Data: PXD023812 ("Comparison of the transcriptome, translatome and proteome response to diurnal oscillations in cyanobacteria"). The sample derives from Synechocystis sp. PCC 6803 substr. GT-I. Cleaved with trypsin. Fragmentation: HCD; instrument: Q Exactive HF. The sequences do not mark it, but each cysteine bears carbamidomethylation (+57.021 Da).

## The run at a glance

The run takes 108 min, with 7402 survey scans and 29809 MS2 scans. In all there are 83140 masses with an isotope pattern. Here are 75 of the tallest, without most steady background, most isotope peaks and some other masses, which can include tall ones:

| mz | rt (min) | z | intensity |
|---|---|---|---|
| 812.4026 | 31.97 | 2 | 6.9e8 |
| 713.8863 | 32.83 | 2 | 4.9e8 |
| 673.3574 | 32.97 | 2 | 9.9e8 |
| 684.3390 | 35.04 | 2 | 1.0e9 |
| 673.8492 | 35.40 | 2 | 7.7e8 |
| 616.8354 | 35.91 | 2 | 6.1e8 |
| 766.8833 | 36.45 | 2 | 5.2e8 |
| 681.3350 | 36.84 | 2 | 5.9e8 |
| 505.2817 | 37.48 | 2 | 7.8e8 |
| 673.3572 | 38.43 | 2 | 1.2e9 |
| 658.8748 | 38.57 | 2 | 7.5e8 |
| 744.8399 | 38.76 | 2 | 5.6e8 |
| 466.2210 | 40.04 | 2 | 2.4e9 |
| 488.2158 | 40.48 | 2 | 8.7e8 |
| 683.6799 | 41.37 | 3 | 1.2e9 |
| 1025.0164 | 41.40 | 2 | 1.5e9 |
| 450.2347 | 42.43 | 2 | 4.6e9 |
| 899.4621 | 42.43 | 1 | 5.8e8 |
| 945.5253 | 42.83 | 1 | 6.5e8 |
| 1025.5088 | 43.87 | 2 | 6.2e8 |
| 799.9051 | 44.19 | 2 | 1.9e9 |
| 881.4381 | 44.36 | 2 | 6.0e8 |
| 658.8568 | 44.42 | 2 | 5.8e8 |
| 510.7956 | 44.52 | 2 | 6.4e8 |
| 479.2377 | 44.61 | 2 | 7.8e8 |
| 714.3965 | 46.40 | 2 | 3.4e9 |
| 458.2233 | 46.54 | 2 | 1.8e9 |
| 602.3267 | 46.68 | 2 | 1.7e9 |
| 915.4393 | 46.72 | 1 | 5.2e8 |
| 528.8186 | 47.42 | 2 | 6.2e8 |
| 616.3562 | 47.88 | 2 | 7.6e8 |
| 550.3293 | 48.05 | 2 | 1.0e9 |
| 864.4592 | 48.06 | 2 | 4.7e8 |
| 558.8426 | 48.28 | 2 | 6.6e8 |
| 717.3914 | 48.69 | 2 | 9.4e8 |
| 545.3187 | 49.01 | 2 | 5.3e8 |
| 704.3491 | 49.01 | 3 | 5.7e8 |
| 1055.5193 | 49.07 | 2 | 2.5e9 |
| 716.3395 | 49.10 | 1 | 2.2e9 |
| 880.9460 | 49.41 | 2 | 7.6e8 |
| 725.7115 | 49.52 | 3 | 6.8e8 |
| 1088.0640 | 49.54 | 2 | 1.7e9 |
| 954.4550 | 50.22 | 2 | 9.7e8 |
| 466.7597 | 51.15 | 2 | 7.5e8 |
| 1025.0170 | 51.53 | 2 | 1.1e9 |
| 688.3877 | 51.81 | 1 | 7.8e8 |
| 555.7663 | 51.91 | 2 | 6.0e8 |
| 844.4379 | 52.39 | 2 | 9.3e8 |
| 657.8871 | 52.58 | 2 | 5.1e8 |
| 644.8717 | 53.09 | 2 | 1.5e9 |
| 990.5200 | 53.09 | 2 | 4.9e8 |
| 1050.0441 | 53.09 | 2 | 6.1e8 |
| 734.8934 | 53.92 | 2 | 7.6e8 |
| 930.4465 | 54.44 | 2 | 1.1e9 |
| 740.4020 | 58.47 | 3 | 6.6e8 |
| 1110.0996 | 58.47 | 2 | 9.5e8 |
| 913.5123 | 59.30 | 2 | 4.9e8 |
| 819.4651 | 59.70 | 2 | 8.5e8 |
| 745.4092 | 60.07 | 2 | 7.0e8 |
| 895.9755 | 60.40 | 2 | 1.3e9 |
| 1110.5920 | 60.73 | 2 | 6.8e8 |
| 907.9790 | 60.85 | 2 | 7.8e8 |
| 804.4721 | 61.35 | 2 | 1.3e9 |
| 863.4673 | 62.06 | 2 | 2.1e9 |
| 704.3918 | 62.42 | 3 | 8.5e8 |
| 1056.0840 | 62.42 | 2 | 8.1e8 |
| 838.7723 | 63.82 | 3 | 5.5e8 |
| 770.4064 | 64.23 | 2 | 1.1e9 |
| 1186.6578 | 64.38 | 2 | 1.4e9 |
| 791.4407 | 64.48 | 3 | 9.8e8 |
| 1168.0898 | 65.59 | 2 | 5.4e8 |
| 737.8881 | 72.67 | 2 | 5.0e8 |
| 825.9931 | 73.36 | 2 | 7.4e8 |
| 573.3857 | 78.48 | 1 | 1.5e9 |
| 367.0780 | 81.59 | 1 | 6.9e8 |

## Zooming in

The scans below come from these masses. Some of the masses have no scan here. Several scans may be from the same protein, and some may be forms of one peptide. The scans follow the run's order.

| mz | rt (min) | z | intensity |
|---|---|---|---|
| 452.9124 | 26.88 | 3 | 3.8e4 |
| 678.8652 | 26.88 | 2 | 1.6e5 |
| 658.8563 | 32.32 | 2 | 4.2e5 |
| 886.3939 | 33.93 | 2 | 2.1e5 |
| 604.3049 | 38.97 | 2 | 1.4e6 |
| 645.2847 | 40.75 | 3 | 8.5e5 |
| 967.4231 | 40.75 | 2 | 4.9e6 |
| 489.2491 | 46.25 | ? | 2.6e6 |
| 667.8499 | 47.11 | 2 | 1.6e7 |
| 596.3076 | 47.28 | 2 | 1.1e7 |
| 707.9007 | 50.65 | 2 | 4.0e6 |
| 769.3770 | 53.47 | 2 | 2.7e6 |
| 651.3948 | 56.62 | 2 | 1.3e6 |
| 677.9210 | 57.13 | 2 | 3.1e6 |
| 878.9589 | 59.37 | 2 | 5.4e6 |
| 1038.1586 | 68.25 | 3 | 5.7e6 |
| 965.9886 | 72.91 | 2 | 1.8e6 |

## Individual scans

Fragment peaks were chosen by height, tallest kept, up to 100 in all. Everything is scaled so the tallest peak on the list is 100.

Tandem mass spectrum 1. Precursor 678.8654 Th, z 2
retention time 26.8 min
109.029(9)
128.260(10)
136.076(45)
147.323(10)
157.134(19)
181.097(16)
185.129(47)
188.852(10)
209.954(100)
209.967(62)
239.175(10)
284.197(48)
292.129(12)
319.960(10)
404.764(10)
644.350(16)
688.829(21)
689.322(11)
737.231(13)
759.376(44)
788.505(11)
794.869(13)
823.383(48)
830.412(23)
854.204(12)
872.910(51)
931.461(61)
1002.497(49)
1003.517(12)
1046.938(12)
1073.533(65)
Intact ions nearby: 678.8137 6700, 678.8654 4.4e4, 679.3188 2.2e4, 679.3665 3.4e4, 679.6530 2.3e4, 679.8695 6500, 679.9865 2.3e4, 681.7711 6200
Assignments:
mz,ion
644.350,y(6)
759.376,y(7)
830.412,y(8)
931.461,y(9)
1002.497,y(10)
1073.533,y(11)
185.129,b(2)
284.197,b(3)
157.134,a(2)
Likeliest peptide: ALVAATADAQAQAR
Estimated confidence: 0.99
Source protein: Slr0431 protein (slr0431, Q55113)

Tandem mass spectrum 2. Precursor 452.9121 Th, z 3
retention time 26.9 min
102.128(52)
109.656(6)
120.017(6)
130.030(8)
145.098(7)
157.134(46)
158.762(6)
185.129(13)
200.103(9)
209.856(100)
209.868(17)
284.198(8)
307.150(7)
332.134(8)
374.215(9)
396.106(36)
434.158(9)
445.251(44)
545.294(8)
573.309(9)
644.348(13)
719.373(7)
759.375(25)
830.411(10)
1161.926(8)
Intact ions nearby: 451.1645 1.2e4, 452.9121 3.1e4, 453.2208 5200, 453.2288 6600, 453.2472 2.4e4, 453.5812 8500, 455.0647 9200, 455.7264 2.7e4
The same neutral mass as scan 1, in a different charge state and at about the same time. Recurring here: scan 1's b(2), b(3), y(6), y(7) and y(8).
Assignments:
mz,ion
374.215,y(3)
445.251,y(4)
573.309,y(5)
644.348,y(6)
759.375,y(7)
830.411,y(8)
185.129,b(2)
284.198,b(3)
157.134,a(2)
Likeliest peptide: ALVAATADAQAQAR
Estimated confidence: 0.99
Source protein: Slr0431 protein (slr0431, Q55113)

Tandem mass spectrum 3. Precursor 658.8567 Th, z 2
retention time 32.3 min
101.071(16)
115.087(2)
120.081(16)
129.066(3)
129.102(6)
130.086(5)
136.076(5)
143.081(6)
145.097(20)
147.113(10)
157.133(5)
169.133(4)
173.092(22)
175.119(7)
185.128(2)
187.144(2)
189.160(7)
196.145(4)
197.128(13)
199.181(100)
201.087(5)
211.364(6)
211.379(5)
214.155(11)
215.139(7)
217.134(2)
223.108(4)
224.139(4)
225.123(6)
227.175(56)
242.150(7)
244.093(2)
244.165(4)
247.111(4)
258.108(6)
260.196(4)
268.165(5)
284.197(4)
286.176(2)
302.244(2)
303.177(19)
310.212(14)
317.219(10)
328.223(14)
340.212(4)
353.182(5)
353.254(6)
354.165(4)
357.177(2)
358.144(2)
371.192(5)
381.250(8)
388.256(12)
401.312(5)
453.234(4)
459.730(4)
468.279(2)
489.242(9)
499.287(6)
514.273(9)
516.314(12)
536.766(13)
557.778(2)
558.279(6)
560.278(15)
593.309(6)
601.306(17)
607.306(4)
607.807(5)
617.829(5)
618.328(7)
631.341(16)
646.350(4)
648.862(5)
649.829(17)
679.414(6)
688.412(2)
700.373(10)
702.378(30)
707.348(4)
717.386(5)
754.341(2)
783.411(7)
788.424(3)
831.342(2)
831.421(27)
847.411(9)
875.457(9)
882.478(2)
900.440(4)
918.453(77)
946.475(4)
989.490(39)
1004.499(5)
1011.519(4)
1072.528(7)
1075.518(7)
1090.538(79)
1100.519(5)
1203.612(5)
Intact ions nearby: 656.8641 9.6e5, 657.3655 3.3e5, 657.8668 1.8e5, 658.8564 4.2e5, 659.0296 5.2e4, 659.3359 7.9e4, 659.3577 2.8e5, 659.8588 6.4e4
Assignments:
mz,ion
147.113,y(1)
260.196,y(2)
317.219,y(3)
388.256,y(4)
516.314,y(5)
631.341,y(6)
702.378,y(7)
831.421,y(8)
918.453,y(9)
459.730,y(9) 2+
989.490,y(10)
1090.538,y(11)
1203.612,y(12)
227.175,b(2)
328.223,b(3)
129.102,y(1)-H2O
130.086,y(1)-NH3
499.287,y(5)-NH3
900.440,y(9)-H2O
1072.528,y(11)-H2O
536.766,y(11)-H2O 2+
593.309,y(12)-H2O 2+
310.212,b(3)-H2O
381.250,b(4)-H2O
468.279,b(5)-H2O
199.181,a(2)
129.066,internal-AG
145.097,internal-TA-CO
173.092,internal-TA
187.144,internal-LT-CO
197.128,internal-LT-H2O
201.087,internal-EA
215.139,internal-LT
244.093,internal-DQ
268.165,internal-LTA-H2O
286.176,internal-LTA
101.071,Q immonium
Likeliest peptide: LLTASEADQAGLK
Estimated confidence: 0.99
Source protein: DNA polymerase III subunit (dnaX and dnaZ, P74389)
Probable co-eluting peptide: QLEVM(ox)VSGPGAGR [z=2] - y(1) 175.119, b(2) 242.150, y(3) 303.177, b(3) 371.192, y(6) 514.273, y(7) 601.306, y(8) 700.373, y(9) 847.411, y(10) 946.475, y(11) 1075.518

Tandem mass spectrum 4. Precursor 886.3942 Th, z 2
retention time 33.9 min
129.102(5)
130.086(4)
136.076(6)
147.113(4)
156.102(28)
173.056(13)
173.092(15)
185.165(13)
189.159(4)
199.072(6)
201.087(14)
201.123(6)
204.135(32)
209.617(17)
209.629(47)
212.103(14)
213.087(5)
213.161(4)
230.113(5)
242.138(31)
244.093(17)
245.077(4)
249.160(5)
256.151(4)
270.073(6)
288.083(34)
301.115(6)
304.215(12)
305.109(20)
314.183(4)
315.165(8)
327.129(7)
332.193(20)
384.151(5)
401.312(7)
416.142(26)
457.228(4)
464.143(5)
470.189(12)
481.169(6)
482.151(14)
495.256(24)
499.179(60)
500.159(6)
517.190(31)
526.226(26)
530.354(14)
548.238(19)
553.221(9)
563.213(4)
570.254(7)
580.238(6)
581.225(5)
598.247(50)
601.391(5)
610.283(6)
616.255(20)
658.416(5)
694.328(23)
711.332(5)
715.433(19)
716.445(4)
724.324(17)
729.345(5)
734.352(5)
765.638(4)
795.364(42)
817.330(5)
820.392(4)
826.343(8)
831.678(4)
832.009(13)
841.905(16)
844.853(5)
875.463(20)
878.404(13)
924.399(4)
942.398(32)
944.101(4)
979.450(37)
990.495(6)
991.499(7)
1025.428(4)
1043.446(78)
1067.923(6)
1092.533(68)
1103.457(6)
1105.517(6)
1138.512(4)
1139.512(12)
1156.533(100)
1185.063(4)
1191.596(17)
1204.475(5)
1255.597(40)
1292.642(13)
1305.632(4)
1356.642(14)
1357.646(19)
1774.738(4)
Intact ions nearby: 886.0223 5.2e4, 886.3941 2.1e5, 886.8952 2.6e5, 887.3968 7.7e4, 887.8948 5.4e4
Assignments:
mz,ion
147.113,y(1)
204.135,y(2)
332.193,y(3)
495.256,y(4)
610.283,y(5)
724.324,y(6)
795.364,y(7)
942.398,y(8)
1043.446,y(9)
1156.533,y(10)
1255.597,y(11)
1356.642,y(12)
173.056,b(2)
288.083,b(3)
416.142,b(4)
517.190,b(5)
616.255,b(6)
729.345,b(7)
129.102,y(1)-H2O
130.086,y(1)-NH3
314.183,y(3)-H2O
315.165,y(3)-NH3
878.404,y(8)-CH4SO
979.450,y(9)-CH4SO
1025.428,y(9)-H2O
1092.533,y(10)-CH4SO
1138.512,y(10)-H2O
1139.512,y(10)-NH3
570.254,y(10)-NH3 2+
1191.596,y(11)-CH4SO
1292.642,y(12)-CH4SO
270.073,b(3)-H2O
499.179,b(5)-H2O
500.159,b(5)-NH3
598.247,b(6)-H2O
711.332,b(7)-H2O
185.165,internal-VL-CO
201.123,internal-TV
212.103,internal-QT-H2O
213.161,internal-VL
230.113,internal-QT
244.093,internal-DQ
301.115,internal-GDQ
136.076,Y immonium
1357.646,y(12) isotope
Likeliest peptide: DGDQTVLTM(ox)ANDYQGK
Estimated confidence: 0.99
Source protein: Slr1173 protein (slr1173, P74254)

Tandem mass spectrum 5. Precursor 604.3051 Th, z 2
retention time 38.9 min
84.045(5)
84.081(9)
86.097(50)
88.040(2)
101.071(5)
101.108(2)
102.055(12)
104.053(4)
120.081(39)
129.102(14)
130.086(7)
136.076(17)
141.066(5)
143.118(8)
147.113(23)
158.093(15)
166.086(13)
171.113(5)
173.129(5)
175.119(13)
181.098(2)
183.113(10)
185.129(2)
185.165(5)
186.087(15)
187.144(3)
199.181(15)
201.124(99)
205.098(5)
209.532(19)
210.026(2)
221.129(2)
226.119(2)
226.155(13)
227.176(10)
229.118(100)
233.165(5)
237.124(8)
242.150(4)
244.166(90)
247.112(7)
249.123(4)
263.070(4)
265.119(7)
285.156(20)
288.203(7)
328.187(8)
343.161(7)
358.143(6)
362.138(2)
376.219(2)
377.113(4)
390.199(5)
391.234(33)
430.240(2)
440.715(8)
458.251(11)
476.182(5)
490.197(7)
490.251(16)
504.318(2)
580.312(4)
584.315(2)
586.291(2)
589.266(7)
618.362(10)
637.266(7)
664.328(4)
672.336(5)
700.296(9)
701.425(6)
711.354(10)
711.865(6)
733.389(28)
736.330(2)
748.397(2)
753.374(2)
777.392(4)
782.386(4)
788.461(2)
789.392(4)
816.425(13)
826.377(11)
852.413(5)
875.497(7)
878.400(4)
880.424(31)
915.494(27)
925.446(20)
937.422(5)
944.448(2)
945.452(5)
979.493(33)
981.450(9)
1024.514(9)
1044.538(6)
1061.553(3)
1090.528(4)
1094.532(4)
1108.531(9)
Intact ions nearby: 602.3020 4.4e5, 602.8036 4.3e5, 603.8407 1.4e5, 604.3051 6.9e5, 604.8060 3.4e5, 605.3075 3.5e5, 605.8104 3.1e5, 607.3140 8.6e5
Assignments:
mz,ion
147.113,y(1)
244.166,y(2)
391.234,y(3)
504.318,y(4)
618.362,y(5)
733.389,y(6)
880.424,y(7)
440.715,y(7) 2+
979.493,y(8)
490.251,y(8) 2+
1108.531,y(9)
229.118,b(2)
328.187,b(3)
129.102,y(1)-H2O
130.086,y(1)-NH3
226.155,y(2)-H2O
816.425,y(7)-CH4SO
915.494,y(8)-CH4SO
458.251,y(8)-CH4SO 2+
1044.538,y(9)-CH4SO
1090.528,y(9)-H2O
753.374,b(7)-CH4SO
201.124,a(2)
247.112,internal-VM(ox)
263.070,internal-M(ox)D
343.161,internal-DNI
362.138,internal-VM(ox)D
377.113,internal-M(ox)DN
476.182,internal-VM(ox)DN
490.197,internal-M(ox)DNI
84.045,E-H2O immonium
84.081,K-NH3 immonium
86.097,L/I immonium
88.040,D immonium
101.108,K immonium
102.055,E immonium
104.053,M immonium
120.081,F immonium
Likeliest peptide: VEVM(ox)DNIFPK
Estimated confidence: 0.99
Source protein: Sll0735 protein (sll0735, P74630)

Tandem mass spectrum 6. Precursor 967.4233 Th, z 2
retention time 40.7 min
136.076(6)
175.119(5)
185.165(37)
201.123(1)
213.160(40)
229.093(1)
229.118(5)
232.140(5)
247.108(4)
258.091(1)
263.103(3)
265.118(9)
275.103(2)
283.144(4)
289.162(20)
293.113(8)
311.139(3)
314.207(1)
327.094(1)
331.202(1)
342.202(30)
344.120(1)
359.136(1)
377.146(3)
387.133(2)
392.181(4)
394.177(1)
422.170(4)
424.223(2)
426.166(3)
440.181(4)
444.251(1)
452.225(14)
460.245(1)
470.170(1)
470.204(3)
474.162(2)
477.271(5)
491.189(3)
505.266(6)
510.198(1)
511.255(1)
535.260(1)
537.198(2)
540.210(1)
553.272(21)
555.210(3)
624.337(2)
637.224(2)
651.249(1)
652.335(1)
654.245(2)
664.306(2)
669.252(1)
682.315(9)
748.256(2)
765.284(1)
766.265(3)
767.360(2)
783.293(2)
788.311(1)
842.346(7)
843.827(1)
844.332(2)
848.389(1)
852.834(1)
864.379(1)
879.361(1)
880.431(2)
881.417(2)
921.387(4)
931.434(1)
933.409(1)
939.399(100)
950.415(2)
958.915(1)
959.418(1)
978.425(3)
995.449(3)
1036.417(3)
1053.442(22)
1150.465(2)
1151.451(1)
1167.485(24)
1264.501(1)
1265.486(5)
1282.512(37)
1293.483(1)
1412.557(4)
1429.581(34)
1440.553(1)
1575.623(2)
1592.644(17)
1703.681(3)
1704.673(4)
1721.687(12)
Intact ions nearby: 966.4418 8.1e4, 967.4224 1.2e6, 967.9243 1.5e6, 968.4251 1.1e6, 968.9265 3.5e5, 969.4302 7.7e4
Assignments:
mz,ion
175.119,y(1)
232.140,y(2)
289.162,y(3)
452.225,y(4)
553.272,y(5)
682.315,y(6)
842.346,y(7)
939.399,y(8)
470.204,y(8) 2+
1053.442,y(9)
1167.485,y(10)
1282.512,y(11)
1429.581,y(12)
1592.644,y(13)
1721.687,y(14)
213.160,b(2)
342.202,b(3)
505.266,b(4)
652.335,b(5)
767.360,b(6)
995.449,b(8)
535.260,y(5)-H2O
664.306,y(6)-H2O
921.387,y(8)-H2O
1036.417,y(9)-NH3
1150.465,y(10)-NH3
1264.501,y(11)-H2O
1265.486,y(11)-NH3
1412.557,y(12)-NH3
1575.623,y(13)-NH3
788.311,y(13)-NH3 2+
1703.681,y(14)-H2O
1704.673,y(14)-NH3
852.834,y(14)-NH3 2+
864.379,b(7)-NH3
978.425,b(8)-NH3
185.165,a(2)
314.207,a(3)
477.271,a(4)
624.337,a(5)
958.915,p-NH3 2+
201.123,internal-VE-CO
229.093,internal-NN
229.118,internal-VE
247.108,internal-TY-H2O
258.091,internal-PC
263.103,internal-FD
265.118,internal-TY
275.103,internal-EY-H2O
283.144,internal-YF-CO
293.113,internal-EY
311.139,internal-YF
344.120,internal-DNN
377.146,internal-FDN
387.133,internal-PCE
392.181,internal-VEY
422.170,internal-EYF-H2O
426.166,internal-YFD
440.181,internal-EYF
491.189,internal-FDNN
540.210,internal-YFDN
555.210,internal-EYFD
651.249,internal-PCETY
136.076,Y immonium
959.418,p-NH3 2+ isotope
Likeliest peptide: LVEYFDNNPCETYGGR
Estimated confidence: 0.99
Source protein: Slr1173 protein (slr1173, P74254)

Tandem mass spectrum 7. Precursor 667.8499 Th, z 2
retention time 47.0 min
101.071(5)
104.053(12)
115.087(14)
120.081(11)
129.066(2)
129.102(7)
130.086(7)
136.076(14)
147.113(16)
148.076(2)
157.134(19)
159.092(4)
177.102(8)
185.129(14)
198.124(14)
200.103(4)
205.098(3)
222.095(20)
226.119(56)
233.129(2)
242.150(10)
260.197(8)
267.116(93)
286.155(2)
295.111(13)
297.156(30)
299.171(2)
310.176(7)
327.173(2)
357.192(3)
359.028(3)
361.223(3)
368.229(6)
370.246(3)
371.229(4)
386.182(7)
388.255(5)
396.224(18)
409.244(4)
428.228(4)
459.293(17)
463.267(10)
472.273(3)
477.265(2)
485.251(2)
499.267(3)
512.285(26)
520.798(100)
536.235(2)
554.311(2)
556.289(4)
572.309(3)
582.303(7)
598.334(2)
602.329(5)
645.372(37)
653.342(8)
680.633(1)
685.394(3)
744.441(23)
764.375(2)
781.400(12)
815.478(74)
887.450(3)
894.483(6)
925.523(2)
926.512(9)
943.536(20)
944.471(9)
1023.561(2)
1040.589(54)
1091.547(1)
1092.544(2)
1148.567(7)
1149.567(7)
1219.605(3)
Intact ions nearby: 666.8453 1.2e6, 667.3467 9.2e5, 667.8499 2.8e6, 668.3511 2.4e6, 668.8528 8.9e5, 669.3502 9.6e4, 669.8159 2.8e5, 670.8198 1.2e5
Assignments:
mz,ion
147.113,y(1)
260.197,y(2)
388.255,y(3)
459.293,y(4)
645.372,y(5)
744.441,y(6)
815.478,y(7)
943.536,y(8)
472.273,y(8) 2+
1040.589,y(9)
520.798,y(9) 2+
602.329,y(10) 2+
295.111,b(2)
129.102,y(1)-H2O
130.086,y(1)-NH3
370.246,y(3)-H2O
371.229,y(3)-NH3
926.512,y(8)-NH3
1023.561,y(9)-NH3
512.285,y(9)-NH3 2+
267.116,a(2)
198.124,internal-PQ-CO
200.103,internal-QA
226.119,internal-PQ
242.150,internal-QI
286.155,internal-VW
297.156,internal-PQA
299.171,internal-QAV
357.192,internal-AVW
386.182,internal-WAQ
396.224,internal-PQAV
428.228,internal-AVWA
485.251,internal-QAVW
499.267,internal-WAQI
582.303,internal-PQAVW
653.342,internal-PQAVWA
101.071,Q immonium
104.053,M immonium
136.076,Y immonium
159.092,W immonium
Likeliest peptide: MYPQAVWAQIK
Estimated confidence: 0.99
Source protein: Sll0735 protein (sll0735, P74630)

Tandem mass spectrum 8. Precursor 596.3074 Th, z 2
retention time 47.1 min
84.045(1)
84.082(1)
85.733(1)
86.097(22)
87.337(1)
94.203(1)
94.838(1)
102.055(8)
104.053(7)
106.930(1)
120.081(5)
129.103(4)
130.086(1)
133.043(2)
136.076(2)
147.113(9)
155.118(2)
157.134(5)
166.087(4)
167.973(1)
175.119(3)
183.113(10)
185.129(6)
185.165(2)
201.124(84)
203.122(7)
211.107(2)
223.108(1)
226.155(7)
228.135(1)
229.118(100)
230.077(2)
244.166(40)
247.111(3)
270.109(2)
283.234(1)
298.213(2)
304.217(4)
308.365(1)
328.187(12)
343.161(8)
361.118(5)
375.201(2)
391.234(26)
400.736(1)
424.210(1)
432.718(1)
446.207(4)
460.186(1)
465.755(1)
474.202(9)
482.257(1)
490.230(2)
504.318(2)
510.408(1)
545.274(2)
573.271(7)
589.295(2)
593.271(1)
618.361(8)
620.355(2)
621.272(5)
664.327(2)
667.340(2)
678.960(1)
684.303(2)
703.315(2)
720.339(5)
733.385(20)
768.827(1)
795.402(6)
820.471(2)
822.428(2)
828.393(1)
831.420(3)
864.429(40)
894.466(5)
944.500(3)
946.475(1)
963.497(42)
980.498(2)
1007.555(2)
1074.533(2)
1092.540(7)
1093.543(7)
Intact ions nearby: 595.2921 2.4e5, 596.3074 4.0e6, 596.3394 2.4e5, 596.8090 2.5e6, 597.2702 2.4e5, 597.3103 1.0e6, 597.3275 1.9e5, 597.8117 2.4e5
Relative to scan 5, the neutral mass is about 16.00 Da lighter. The peaks in common include scan 5's b(2), b(3), y(1), y(2), y(3), y(4), y(5) and y(6). Moved by the same mass, divided by the ion's charge: scan 5's y(7) to 864.429, y(7) 2+ to 432.718, y(8) to 963.497, y(8) 2+ to 482.257, y(9) to 1092.540.
Assignments:
mz,ion
147.113,y(1)
244.166,y(2)
391.234,y(3)
504.318,y(4)
618.361,y(5)
733.385,y(6)
864.429,y(7)
432.718,y(7) 2+
963.497,y(8)
482.257,y(8) 2+
1092.540,y(9)
229.118,b(2)
328.187,b(3)
129.103,y(1)-H2O
130.086,y(1)-NH3
226.155,y(2)-H2O
946.475,y(8)-NH3
1074.533,y(9)-H2O
211.107,b(2)-H2O
201.124,a(2)
228.135,internal-NI
230.077,internal-DN
343.161,internal-DNI
361.118,internal-MDN
375.201,internal-NIF
460.186,internal-VMDN
474.202,internal-MDNI
490.230,internal-DNIF
84.045,E-H2O immonium
84.082,K-NH3 immonium
86.097,L/I immonium
102.055,E immonium
104.053,M immonium
120.081,F immonium
1093.543,y(9) isotope
Likeliest peptide: VEVMDNIFPK
Estimated confidence: 0.99
Source protein: Sll0735 protein (sll0735, P74630)
Probable co-eluting peptide: ALLVQLESYR [z=2] - y(1) 175.119, b(2) 185.129, b(3) 298.213, y(5) 667.340, y(6) 795.402, y(7) 894.466, y(8) 1007.555

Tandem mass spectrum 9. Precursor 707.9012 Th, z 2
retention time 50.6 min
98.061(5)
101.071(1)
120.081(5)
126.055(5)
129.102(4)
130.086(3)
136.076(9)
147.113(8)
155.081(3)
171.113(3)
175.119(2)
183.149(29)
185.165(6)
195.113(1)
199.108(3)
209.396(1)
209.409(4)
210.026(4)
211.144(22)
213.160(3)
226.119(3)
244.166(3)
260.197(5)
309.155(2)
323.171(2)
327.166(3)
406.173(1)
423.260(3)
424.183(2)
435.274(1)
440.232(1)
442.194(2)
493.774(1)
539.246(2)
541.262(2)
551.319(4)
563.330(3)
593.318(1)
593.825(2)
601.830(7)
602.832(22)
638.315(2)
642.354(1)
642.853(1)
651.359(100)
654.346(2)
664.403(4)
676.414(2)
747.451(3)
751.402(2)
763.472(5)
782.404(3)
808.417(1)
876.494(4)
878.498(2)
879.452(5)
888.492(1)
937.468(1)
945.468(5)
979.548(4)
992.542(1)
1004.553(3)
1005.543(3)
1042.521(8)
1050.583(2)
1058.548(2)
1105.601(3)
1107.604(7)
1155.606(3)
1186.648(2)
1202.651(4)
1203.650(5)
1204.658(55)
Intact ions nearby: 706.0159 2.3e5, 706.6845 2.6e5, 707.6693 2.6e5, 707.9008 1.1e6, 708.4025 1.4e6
Assignments:
mz,ion
147.113,y(1)
260.197,y(2)
423.260,y(3)
551.319,y(5)
664.403,y(6)
763.472,y(7)
878.498,y(8)
979.548,y(9)
1050.583,y(10)
1107.604,y(11)
1204.658,y(12)
602.832,y(12) 2+
651.359,y(13) 2+
211.144,b(2)
751.402,b(8)
992.542,b(11)
1155.606,b(12)
129.102,y(1)-H2O
130.086,y(1)-NH3
1186.648,y(12)-H2O
593.825,y(12)-H2O 2+
642.354,y(13)-H2O 2+
183.149,a(2)
155.081,internal-PG
171.113,internal-LG
185.165,internal-VL-CO
195.113,internal-PP
213.160,internal-VL
226.119,internal-PGA
323.171,internal-PPGA
327.166,internal-PGAT
442.194,internal-PGATD
539.246,internal-PPGATD
541.262,internal-PGATDV
136.076,Y immonium
642.853,y(13)-H2O 2+ isotope
Likeliest peptide: IPPGATDVLGAYIK
Estimated confidence: 0.99
Source protein: Slr1173 protein (slr1173, P74254)

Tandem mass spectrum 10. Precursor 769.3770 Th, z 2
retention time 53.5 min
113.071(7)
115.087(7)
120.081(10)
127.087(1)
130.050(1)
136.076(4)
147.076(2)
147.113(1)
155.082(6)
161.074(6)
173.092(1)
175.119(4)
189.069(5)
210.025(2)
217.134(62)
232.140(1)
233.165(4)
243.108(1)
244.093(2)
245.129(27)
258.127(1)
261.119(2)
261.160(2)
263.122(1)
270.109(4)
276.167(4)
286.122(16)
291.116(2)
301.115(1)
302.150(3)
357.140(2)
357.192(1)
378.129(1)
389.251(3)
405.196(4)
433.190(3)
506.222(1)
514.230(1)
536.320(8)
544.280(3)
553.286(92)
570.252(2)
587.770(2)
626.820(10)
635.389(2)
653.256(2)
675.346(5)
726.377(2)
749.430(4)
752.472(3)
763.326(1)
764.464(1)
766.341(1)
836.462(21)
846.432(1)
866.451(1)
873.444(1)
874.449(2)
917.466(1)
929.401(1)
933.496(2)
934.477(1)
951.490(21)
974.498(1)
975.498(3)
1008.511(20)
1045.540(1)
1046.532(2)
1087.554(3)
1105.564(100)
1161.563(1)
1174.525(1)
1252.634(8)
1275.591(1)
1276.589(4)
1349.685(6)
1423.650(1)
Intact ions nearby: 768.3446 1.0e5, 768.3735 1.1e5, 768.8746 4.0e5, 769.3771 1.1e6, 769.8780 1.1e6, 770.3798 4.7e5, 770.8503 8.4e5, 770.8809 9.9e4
Assignments:
mz,ion
175.119,y(1)
276.167,y(2)
389.251,y(3)
536.320,y(4)
635.389,y(5)
749.430,y(6)
836.462,y(7)
951.490,y(8)
1008.511,y(9)
1105.564,y(10)
553.286,y(10) 2+
1252.634,y(11)
626.820,y(11) 2+
1349.685,y(12)
675.346,y(12) 2+
189.069,b(2)
286.122,b(3)
433.190,b(4)
1087.554,y(10)-H2O
544.280,y(10)-H2O 2+
161.074,a(2)
258.127,a(3)
405.196,a(4)
127.087,internal-PG-CO
155.082,internal-PG
217.134,internal-PF-CO
233.165,internal-FI-CO
245.129,internal-PF
261.160,internal-FI
270.109,internal-PGN(deam)
302.150,internal-FPG
357.140,internal-PGN(deam)S
514.230,internal-PFPGN(deam)
570.252,internal-PGN(deam)SNV
120.081,F immonium
Likeliest peptide: GMPFPGN(deam)SNVFITR
Estimated confidence: 0.99
Source protein: Slr1173 protein (slr1173, P74254)

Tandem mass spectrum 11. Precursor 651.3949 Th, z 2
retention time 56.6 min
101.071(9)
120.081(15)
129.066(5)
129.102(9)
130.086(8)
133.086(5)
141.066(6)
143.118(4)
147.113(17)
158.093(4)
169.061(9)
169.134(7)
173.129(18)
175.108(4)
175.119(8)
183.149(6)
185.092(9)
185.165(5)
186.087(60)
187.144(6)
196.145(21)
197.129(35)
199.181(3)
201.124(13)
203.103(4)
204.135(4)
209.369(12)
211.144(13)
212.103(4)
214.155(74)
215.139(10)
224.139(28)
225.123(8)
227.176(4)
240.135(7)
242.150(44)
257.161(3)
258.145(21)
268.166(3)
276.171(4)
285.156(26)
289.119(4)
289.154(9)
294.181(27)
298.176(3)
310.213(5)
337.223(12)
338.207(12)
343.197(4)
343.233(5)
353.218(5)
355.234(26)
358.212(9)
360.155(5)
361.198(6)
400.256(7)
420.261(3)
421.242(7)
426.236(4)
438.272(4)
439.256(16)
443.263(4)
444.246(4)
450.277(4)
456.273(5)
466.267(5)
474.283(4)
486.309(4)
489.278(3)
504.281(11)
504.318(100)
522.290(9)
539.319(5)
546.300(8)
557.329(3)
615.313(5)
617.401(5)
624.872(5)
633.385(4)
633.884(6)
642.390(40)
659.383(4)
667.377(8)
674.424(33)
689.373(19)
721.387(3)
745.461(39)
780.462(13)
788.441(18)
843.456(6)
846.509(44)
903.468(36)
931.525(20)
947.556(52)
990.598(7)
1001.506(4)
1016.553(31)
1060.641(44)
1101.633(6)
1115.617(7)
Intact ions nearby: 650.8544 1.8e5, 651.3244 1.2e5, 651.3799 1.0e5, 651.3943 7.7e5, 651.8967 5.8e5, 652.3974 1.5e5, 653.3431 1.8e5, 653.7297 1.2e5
Assignments:
mz,ion
147.113,y(1)
294.181,y(2)
504.318,y(4)
617.401,y(5)
674.424,y(6)
745.461,y(7)
846.509,y(8)
947.556,y(9)
474.283,y(9) 2+
1060.641,y(10)
242.150,b(2)
355.234,b(3)
557.329,b(5)
129.102,y(1)-H2O
130.086,y(1)-NH3
276.171,y(2)-H2O
486.309,y(4)-H2O
224.139,b(2)-H2O
225.123,b(2)-NH3
337.223,b(3)-H2O
338.207,b(3)-NH3
438.272,b(4)-H2O
439.256,b(4)-NH3
539.319,b(5)-H2O
667.377,b(7)-H2O
780.462,b(8)-H2O
990.598,b(10)-H2O
101.071,a(1)
214.155,a(2)
642.390,p-H2O 2+
129.066,internal-AG
175.108,internal-TT-CO
183.149,internal-LP-CO
185.092,internal-TT-H2O
187.144,internal-LT-CO
197.129,internal-LT-H2O
199.181,internal-LL-CO
203.103,internal-TT
211.144,internal-LP
215.139,internal-LT
227.176,internal-LL
268.166,internal-GLP
343.197,internal-TAGL
358.212,internal-PLF
120.081,F immonium
Likeliest peptide: QLLTTAGLPLFK
Estimated confidence: 0.99
Source protein: ParA family chromosome partitioning protein (sll6036, Q6YRW8)
Probable co-eluting peptide: ANVLDVSQLWR [z=2] - y(1) 175.119, b(2) 186.087, b(3) 285.156, y(2) 361.198, y(5) 689.373, y(6) 788.441, y(7) 903.468, y(8) 1016.553, y(9) 1115.617

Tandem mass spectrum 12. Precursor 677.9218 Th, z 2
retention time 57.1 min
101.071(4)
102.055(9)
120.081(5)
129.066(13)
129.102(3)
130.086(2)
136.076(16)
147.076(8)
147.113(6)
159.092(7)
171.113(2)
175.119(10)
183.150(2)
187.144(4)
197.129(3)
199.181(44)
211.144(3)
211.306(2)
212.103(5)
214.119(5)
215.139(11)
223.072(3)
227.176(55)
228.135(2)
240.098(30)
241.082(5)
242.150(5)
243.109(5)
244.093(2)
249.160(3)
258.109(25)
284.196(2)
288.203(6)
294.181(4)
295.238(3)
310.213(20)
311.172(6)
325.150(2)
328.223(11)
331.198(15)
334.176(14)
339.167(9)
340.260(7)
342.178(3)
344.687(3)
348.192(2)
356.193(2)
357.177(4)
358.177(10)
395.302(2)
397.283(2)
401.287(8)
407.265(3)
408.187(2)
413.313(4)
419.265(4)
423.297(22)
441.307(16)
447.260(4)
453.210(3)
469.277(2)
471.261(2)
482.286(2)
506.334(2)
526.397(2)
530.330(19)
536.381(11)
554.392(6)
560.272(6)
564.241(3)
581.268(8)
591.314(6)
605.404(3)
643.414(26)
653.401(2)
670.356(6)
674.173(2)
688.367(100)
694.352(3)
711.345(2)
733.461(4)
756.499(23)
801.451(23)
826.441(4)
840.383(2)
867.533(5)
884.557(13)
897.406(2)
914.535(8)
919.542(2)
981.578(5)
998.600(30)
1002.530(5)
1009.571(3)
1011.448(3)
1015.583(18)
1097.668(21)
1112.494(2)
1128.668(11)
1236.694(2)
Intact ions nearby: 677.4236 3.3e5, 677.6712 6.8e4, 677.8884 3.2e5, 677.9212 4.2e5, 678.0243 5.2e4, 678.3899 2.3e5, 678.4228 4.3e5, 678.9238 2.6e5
Assignments:
mz,ion
147.113,y(1)
331.198,y(3)
591.314,y(5)
688.367,y(6)
344.687,y(6) 2+
801.451,y(7)
914.535,y(8)
1015.583,y(9)
1128.668,y(10)
227.176,b(2)
340.260,b(3)
441.307,b(4)
554.392,b(5)
129.102,y(1)-H2O
130.086,y(1)-NH3
670.356,y(6)-H2O
423.297,b(4)-H2O
536.381,b(5)-H2O
199.181,a(2)
413.313,a(4)
526.397,a(5)
183.150,internal-IP-CO
187.144,internal-LT-CO
197.129,internal-LT-H2O
211.144,internal-IP
215.139,internal-LT
310.213,internal-LLT-H2O
328.223,internal-LLT
358.177,internal-PPY
471.261,internal-IPPY
136.076,Y immonium
Likeliest peptide: ILLTIIPPYPSK
Estimated confidence: 0.99
Source protein: ParA family chromosome partitioning protein (sll6036, Q6YRW8)

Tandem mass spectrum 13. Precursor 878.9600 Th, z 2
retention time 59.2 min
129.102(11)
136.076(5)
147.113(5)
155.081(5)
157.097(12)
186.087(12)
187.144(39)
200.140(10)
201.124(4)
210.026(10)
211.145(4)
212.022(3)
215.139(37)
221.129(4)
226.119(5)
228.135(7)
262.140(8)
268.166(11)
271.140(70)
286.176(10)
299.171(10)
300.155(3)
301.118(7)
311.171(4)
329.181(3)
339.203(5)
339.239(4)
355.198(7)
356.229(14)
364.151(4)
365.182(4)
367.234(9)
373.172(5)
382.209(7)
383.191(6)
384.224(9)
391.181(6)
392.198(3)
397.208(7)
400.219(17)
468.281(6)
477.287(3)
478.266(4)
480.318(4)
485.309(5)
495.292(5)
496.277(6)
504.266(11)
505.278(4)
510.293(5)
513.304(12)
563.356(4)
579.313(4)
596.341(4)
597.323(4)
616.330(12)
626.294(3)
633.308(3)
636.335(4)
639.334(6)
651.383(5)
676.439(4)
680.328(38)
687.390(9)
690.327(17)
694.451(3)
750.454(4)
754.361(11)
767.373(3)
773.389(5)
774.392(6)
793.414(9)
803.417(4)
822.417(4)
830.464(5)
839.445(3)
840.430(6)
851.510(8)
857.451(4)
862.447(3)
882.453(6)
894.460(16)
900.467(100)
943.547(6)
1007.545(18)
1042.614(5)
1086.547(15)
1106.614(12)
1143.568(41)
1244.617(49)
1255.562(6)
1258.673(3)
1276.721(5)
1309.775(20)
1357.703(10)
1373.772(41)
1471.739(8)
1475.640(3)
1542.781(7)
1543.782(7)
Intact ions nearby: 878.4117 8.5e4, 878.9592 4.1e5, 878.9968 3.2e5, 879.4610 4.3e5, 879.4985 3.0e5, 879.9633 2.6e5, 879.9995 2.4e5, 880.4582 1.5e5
Assignments:
mz,ion
147.113,y(1)
262.140,y(2)
391.181,y(3)
504.266,y(4)
633.308,y(5)
690.327,y(6)
803.417,y(7)
900.467,y(8)
1086.547,y(9)
1143.568,y(10)
1244.617,y(11)
1357.703,y(12)
1471.739,y(13)
1542.781,y(14)
215.139,b(2)
286.176,b(3)
400.219,b(4)
513.304,b(5)
857.451,b(8)
129.102,y(1)-H2O
373.172,y(3)-H2O
882.453,y(8)-H2O
268.166,b(3)-H2O
382.209,b(4)-H2O
383.191,b(4)-NH3
495.292,b(5)-H2O
496.277,b(5)-NH3
596.341,b(6)-H2O
597.323,b(6)-NH3
839.445,b(8)-H2O
840.430,b(8)-NH3
187.144,a(2)
485.309,a(5)
186.087,internal-AN
200.140,internal-NL-CO
211.145,internal-PL
228.135,internal-NL
299.171,internal-LAN
300.155,internal-LGE
311.171,internal-NLT-H2O
329.181,internal-NLT
397.208,internal-PLGE
510.293,internal-PLGEI
639.334,internal-PLGEIE
1543.782,y(14) isotope
Likeliest peptide: TLANLTGWPLGEIEDK
Estimated confidence: 0.99
Source protein: Slr1173 protein (slr1173, P74254)

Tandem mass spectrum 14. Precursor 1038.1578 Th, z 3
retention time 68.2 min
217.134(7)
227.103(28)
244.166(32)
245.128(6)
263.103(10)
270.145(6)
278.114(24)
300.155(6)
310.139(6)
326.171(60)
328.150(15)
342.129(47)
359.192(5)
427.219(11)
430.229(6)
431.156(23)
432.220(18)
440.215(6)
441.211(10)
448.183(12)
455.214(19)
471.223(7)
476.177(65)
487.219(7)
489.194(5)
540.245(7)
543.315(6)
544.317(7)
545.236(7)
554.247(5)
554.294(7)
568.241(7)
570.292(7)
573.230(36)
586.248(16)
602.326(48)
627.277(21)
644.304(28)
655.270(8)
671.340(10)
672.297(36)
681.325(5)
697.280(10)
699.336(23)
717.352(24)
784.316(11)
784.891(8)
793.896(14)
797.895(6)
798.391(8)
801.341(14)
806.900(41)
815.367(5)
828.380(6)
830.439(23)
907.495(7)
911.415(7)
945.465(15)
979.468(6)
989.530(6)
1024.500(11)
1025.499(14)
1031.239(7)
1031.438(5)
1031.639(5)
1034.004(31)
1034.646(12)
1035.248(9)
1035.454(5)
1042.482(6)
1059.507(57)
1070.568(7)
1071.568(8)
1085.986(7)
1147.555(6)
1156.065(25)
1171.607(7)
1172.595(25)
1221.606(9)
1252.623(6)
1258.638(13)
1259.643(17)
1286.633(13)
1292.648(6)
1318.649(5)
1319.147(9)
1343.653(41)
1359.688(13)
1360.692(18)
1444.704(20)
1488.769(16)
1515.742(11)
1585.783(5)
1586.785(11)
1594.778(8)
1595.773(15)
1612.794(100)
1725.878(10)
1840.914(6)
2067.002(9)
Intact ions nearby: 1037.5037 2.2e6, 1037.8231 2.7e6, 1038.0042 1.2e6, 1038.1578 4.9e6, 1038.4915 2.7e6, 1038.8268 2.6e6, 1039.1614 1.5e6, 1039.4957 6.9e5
Assignments: none
Likeliest peptide: unknown

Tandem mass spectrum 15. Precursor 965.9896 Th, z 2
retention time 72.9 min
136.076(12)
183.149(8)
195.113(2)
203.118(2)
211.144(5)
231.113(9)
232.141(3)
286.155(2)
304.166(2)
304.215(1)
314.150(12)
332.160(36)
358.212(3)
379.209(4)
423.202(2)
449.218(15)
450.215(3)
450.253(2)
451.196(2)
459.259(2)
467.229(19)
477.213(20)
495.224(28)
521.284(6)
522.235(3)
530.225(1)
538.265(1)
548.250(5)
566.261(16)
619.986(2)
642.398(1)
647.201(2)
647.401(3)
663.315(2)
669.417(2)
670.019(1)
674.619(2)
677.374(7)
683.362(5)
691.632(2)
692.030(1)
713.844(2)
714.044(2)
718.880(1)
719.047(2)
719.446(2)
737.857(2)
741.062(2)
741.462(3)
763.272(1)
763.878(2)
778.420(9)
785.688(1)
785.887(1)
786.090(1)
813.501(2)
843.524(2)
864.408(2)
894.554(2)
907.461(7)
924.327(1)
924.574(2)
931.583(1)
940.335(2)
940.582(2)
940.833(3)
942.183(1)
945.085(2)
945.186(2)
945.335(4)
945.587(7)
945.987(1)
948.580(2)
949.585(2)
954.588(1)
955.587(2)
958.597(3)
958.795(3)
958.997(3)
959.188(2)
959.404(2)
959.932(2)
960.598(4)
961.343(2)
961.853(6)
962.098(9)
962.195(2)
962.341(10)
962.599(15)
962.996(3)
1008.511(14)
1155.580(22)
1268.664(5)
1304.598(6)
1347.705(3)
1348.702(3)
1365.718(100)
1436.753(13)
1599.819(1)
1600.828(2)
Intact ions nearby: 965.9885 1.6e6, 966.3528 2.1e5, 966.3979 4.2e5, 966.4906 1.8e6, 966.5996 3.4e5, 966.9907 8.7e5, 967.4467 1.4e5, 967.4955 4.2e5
Assignments:
mz,ion
232.141,y(2)
379.209,y(3)
521.284,y(5)
677.374,y(7)
778.420,y(8)
907.461,y(9)
1008.511,y(10)
1155.580,y(11)
1268.664,y(12)
1365.718,y(13)
683.362,y(13) 2+
1436.753,y(14)
718.880,y(14) 2+
1599.819,y(15)
231.113,b(2)
332.160,b(3)
495.224,b(4)
566.261,b(5)
663.315,b(6)
1347.705,y(13)-H2O
1348.702,y(13)-NH3
314.150,b(3)-H2O
477.213,b(4)-H2O
548.250,b(5)-H2O
203.118,a(2)
304.166,a(3)
467.229,a(4)
538.265,a(5)
183.149,internal-PI-CO
211.144,internal-PI
358.212,internal-PIF
459.259,internal-PIFT
136.076,Y immonium
1600.828,y(15) isotope
Likeliest peptide: (+26)-FGTYAPIFTETGVAAFGR
Estimated confidence: 0.85
Source protein: Sll0735 protein (sll0735, P74630)

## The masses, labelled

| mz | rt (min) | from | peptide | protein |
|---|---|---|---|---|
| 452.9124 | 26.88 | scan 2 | ALVAATADAQAQAR | Slr0431 protein (Q55113) |
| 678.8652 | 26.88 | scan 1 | ALVAATADAQAQAR | Slr0431 protein (Q55113) |
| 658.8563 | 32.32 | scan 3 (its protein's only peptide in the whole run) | LLTASEADQAGLK | dnaX and dnaZ (rests on one peptide) |
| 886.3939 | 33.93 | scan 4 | DGDQTVLTM(ox)ANDYQGK | Slr1173 protein (P74254) |
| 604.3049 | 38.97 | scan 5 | VEVM(ox)DNIFPK | Sll0735 protein (P74630) |
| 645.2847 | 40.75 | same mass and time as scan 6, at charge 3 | LVEYFDNNPCETYGGR | Slr1173 protein (P74254) |
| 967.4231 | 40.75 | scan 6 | LVEYFDNNPCETYGGR | Slr1173 protein (P74254) |
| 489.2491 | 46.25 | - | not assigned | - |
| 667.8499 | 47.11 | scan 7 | MYPQAVWAQIK | Sll0735 protein (P74630) |
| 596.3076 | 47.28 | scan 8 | VEVMDNIFPK | Sll0735 protein (P74630) |
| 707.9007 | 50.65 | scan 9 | IPPGATDVLGAYIK | Slr1173 protein (P74254) |
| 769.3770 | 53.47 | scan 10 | GMPFPGN(deam)SNVFITR | Slr1173 protein (P74254) |
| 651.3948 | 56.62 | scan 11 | QLLTTAGLPLFK | ParA family chromosome partitioning protein (Q6YRW8) |
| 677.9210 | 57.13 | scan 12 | ILLTIIPPYPSK | ParA family chromosome partitioning protein (Q6YRW8) |
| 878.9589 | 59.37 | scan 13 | TLANLTGWPLGEIEDK | Slr1173 protein (P74254) |
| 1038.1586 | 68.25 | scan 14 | not assigned | - |
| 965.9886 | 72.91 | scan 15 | (+26)-FGTYAPIFTETGVAAFGR | Sll0735 protein (P74630) |

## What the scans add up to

- Scans 4, 6, 9, 10 and 13: 5 peptides of Slr1173 protein (slr1173, P74254). These scans cover residues 59-74, 112-127, 189-202, 354-367 and 428-443 of its 463 residues.
- Scans 5, 7, 8 and 15: 3 peptides of Sll0735 protein (sll0735, P74630). These scans cover residues 158-168, 224-241 and 511-520 of its 529 residues.
- Scans 11 and 12: 2 peptides of ParA family chromosome partitioning protein (sll6036, Q6YRW8). These scans cover residues 125-136 and 143-154 of its 201 residues.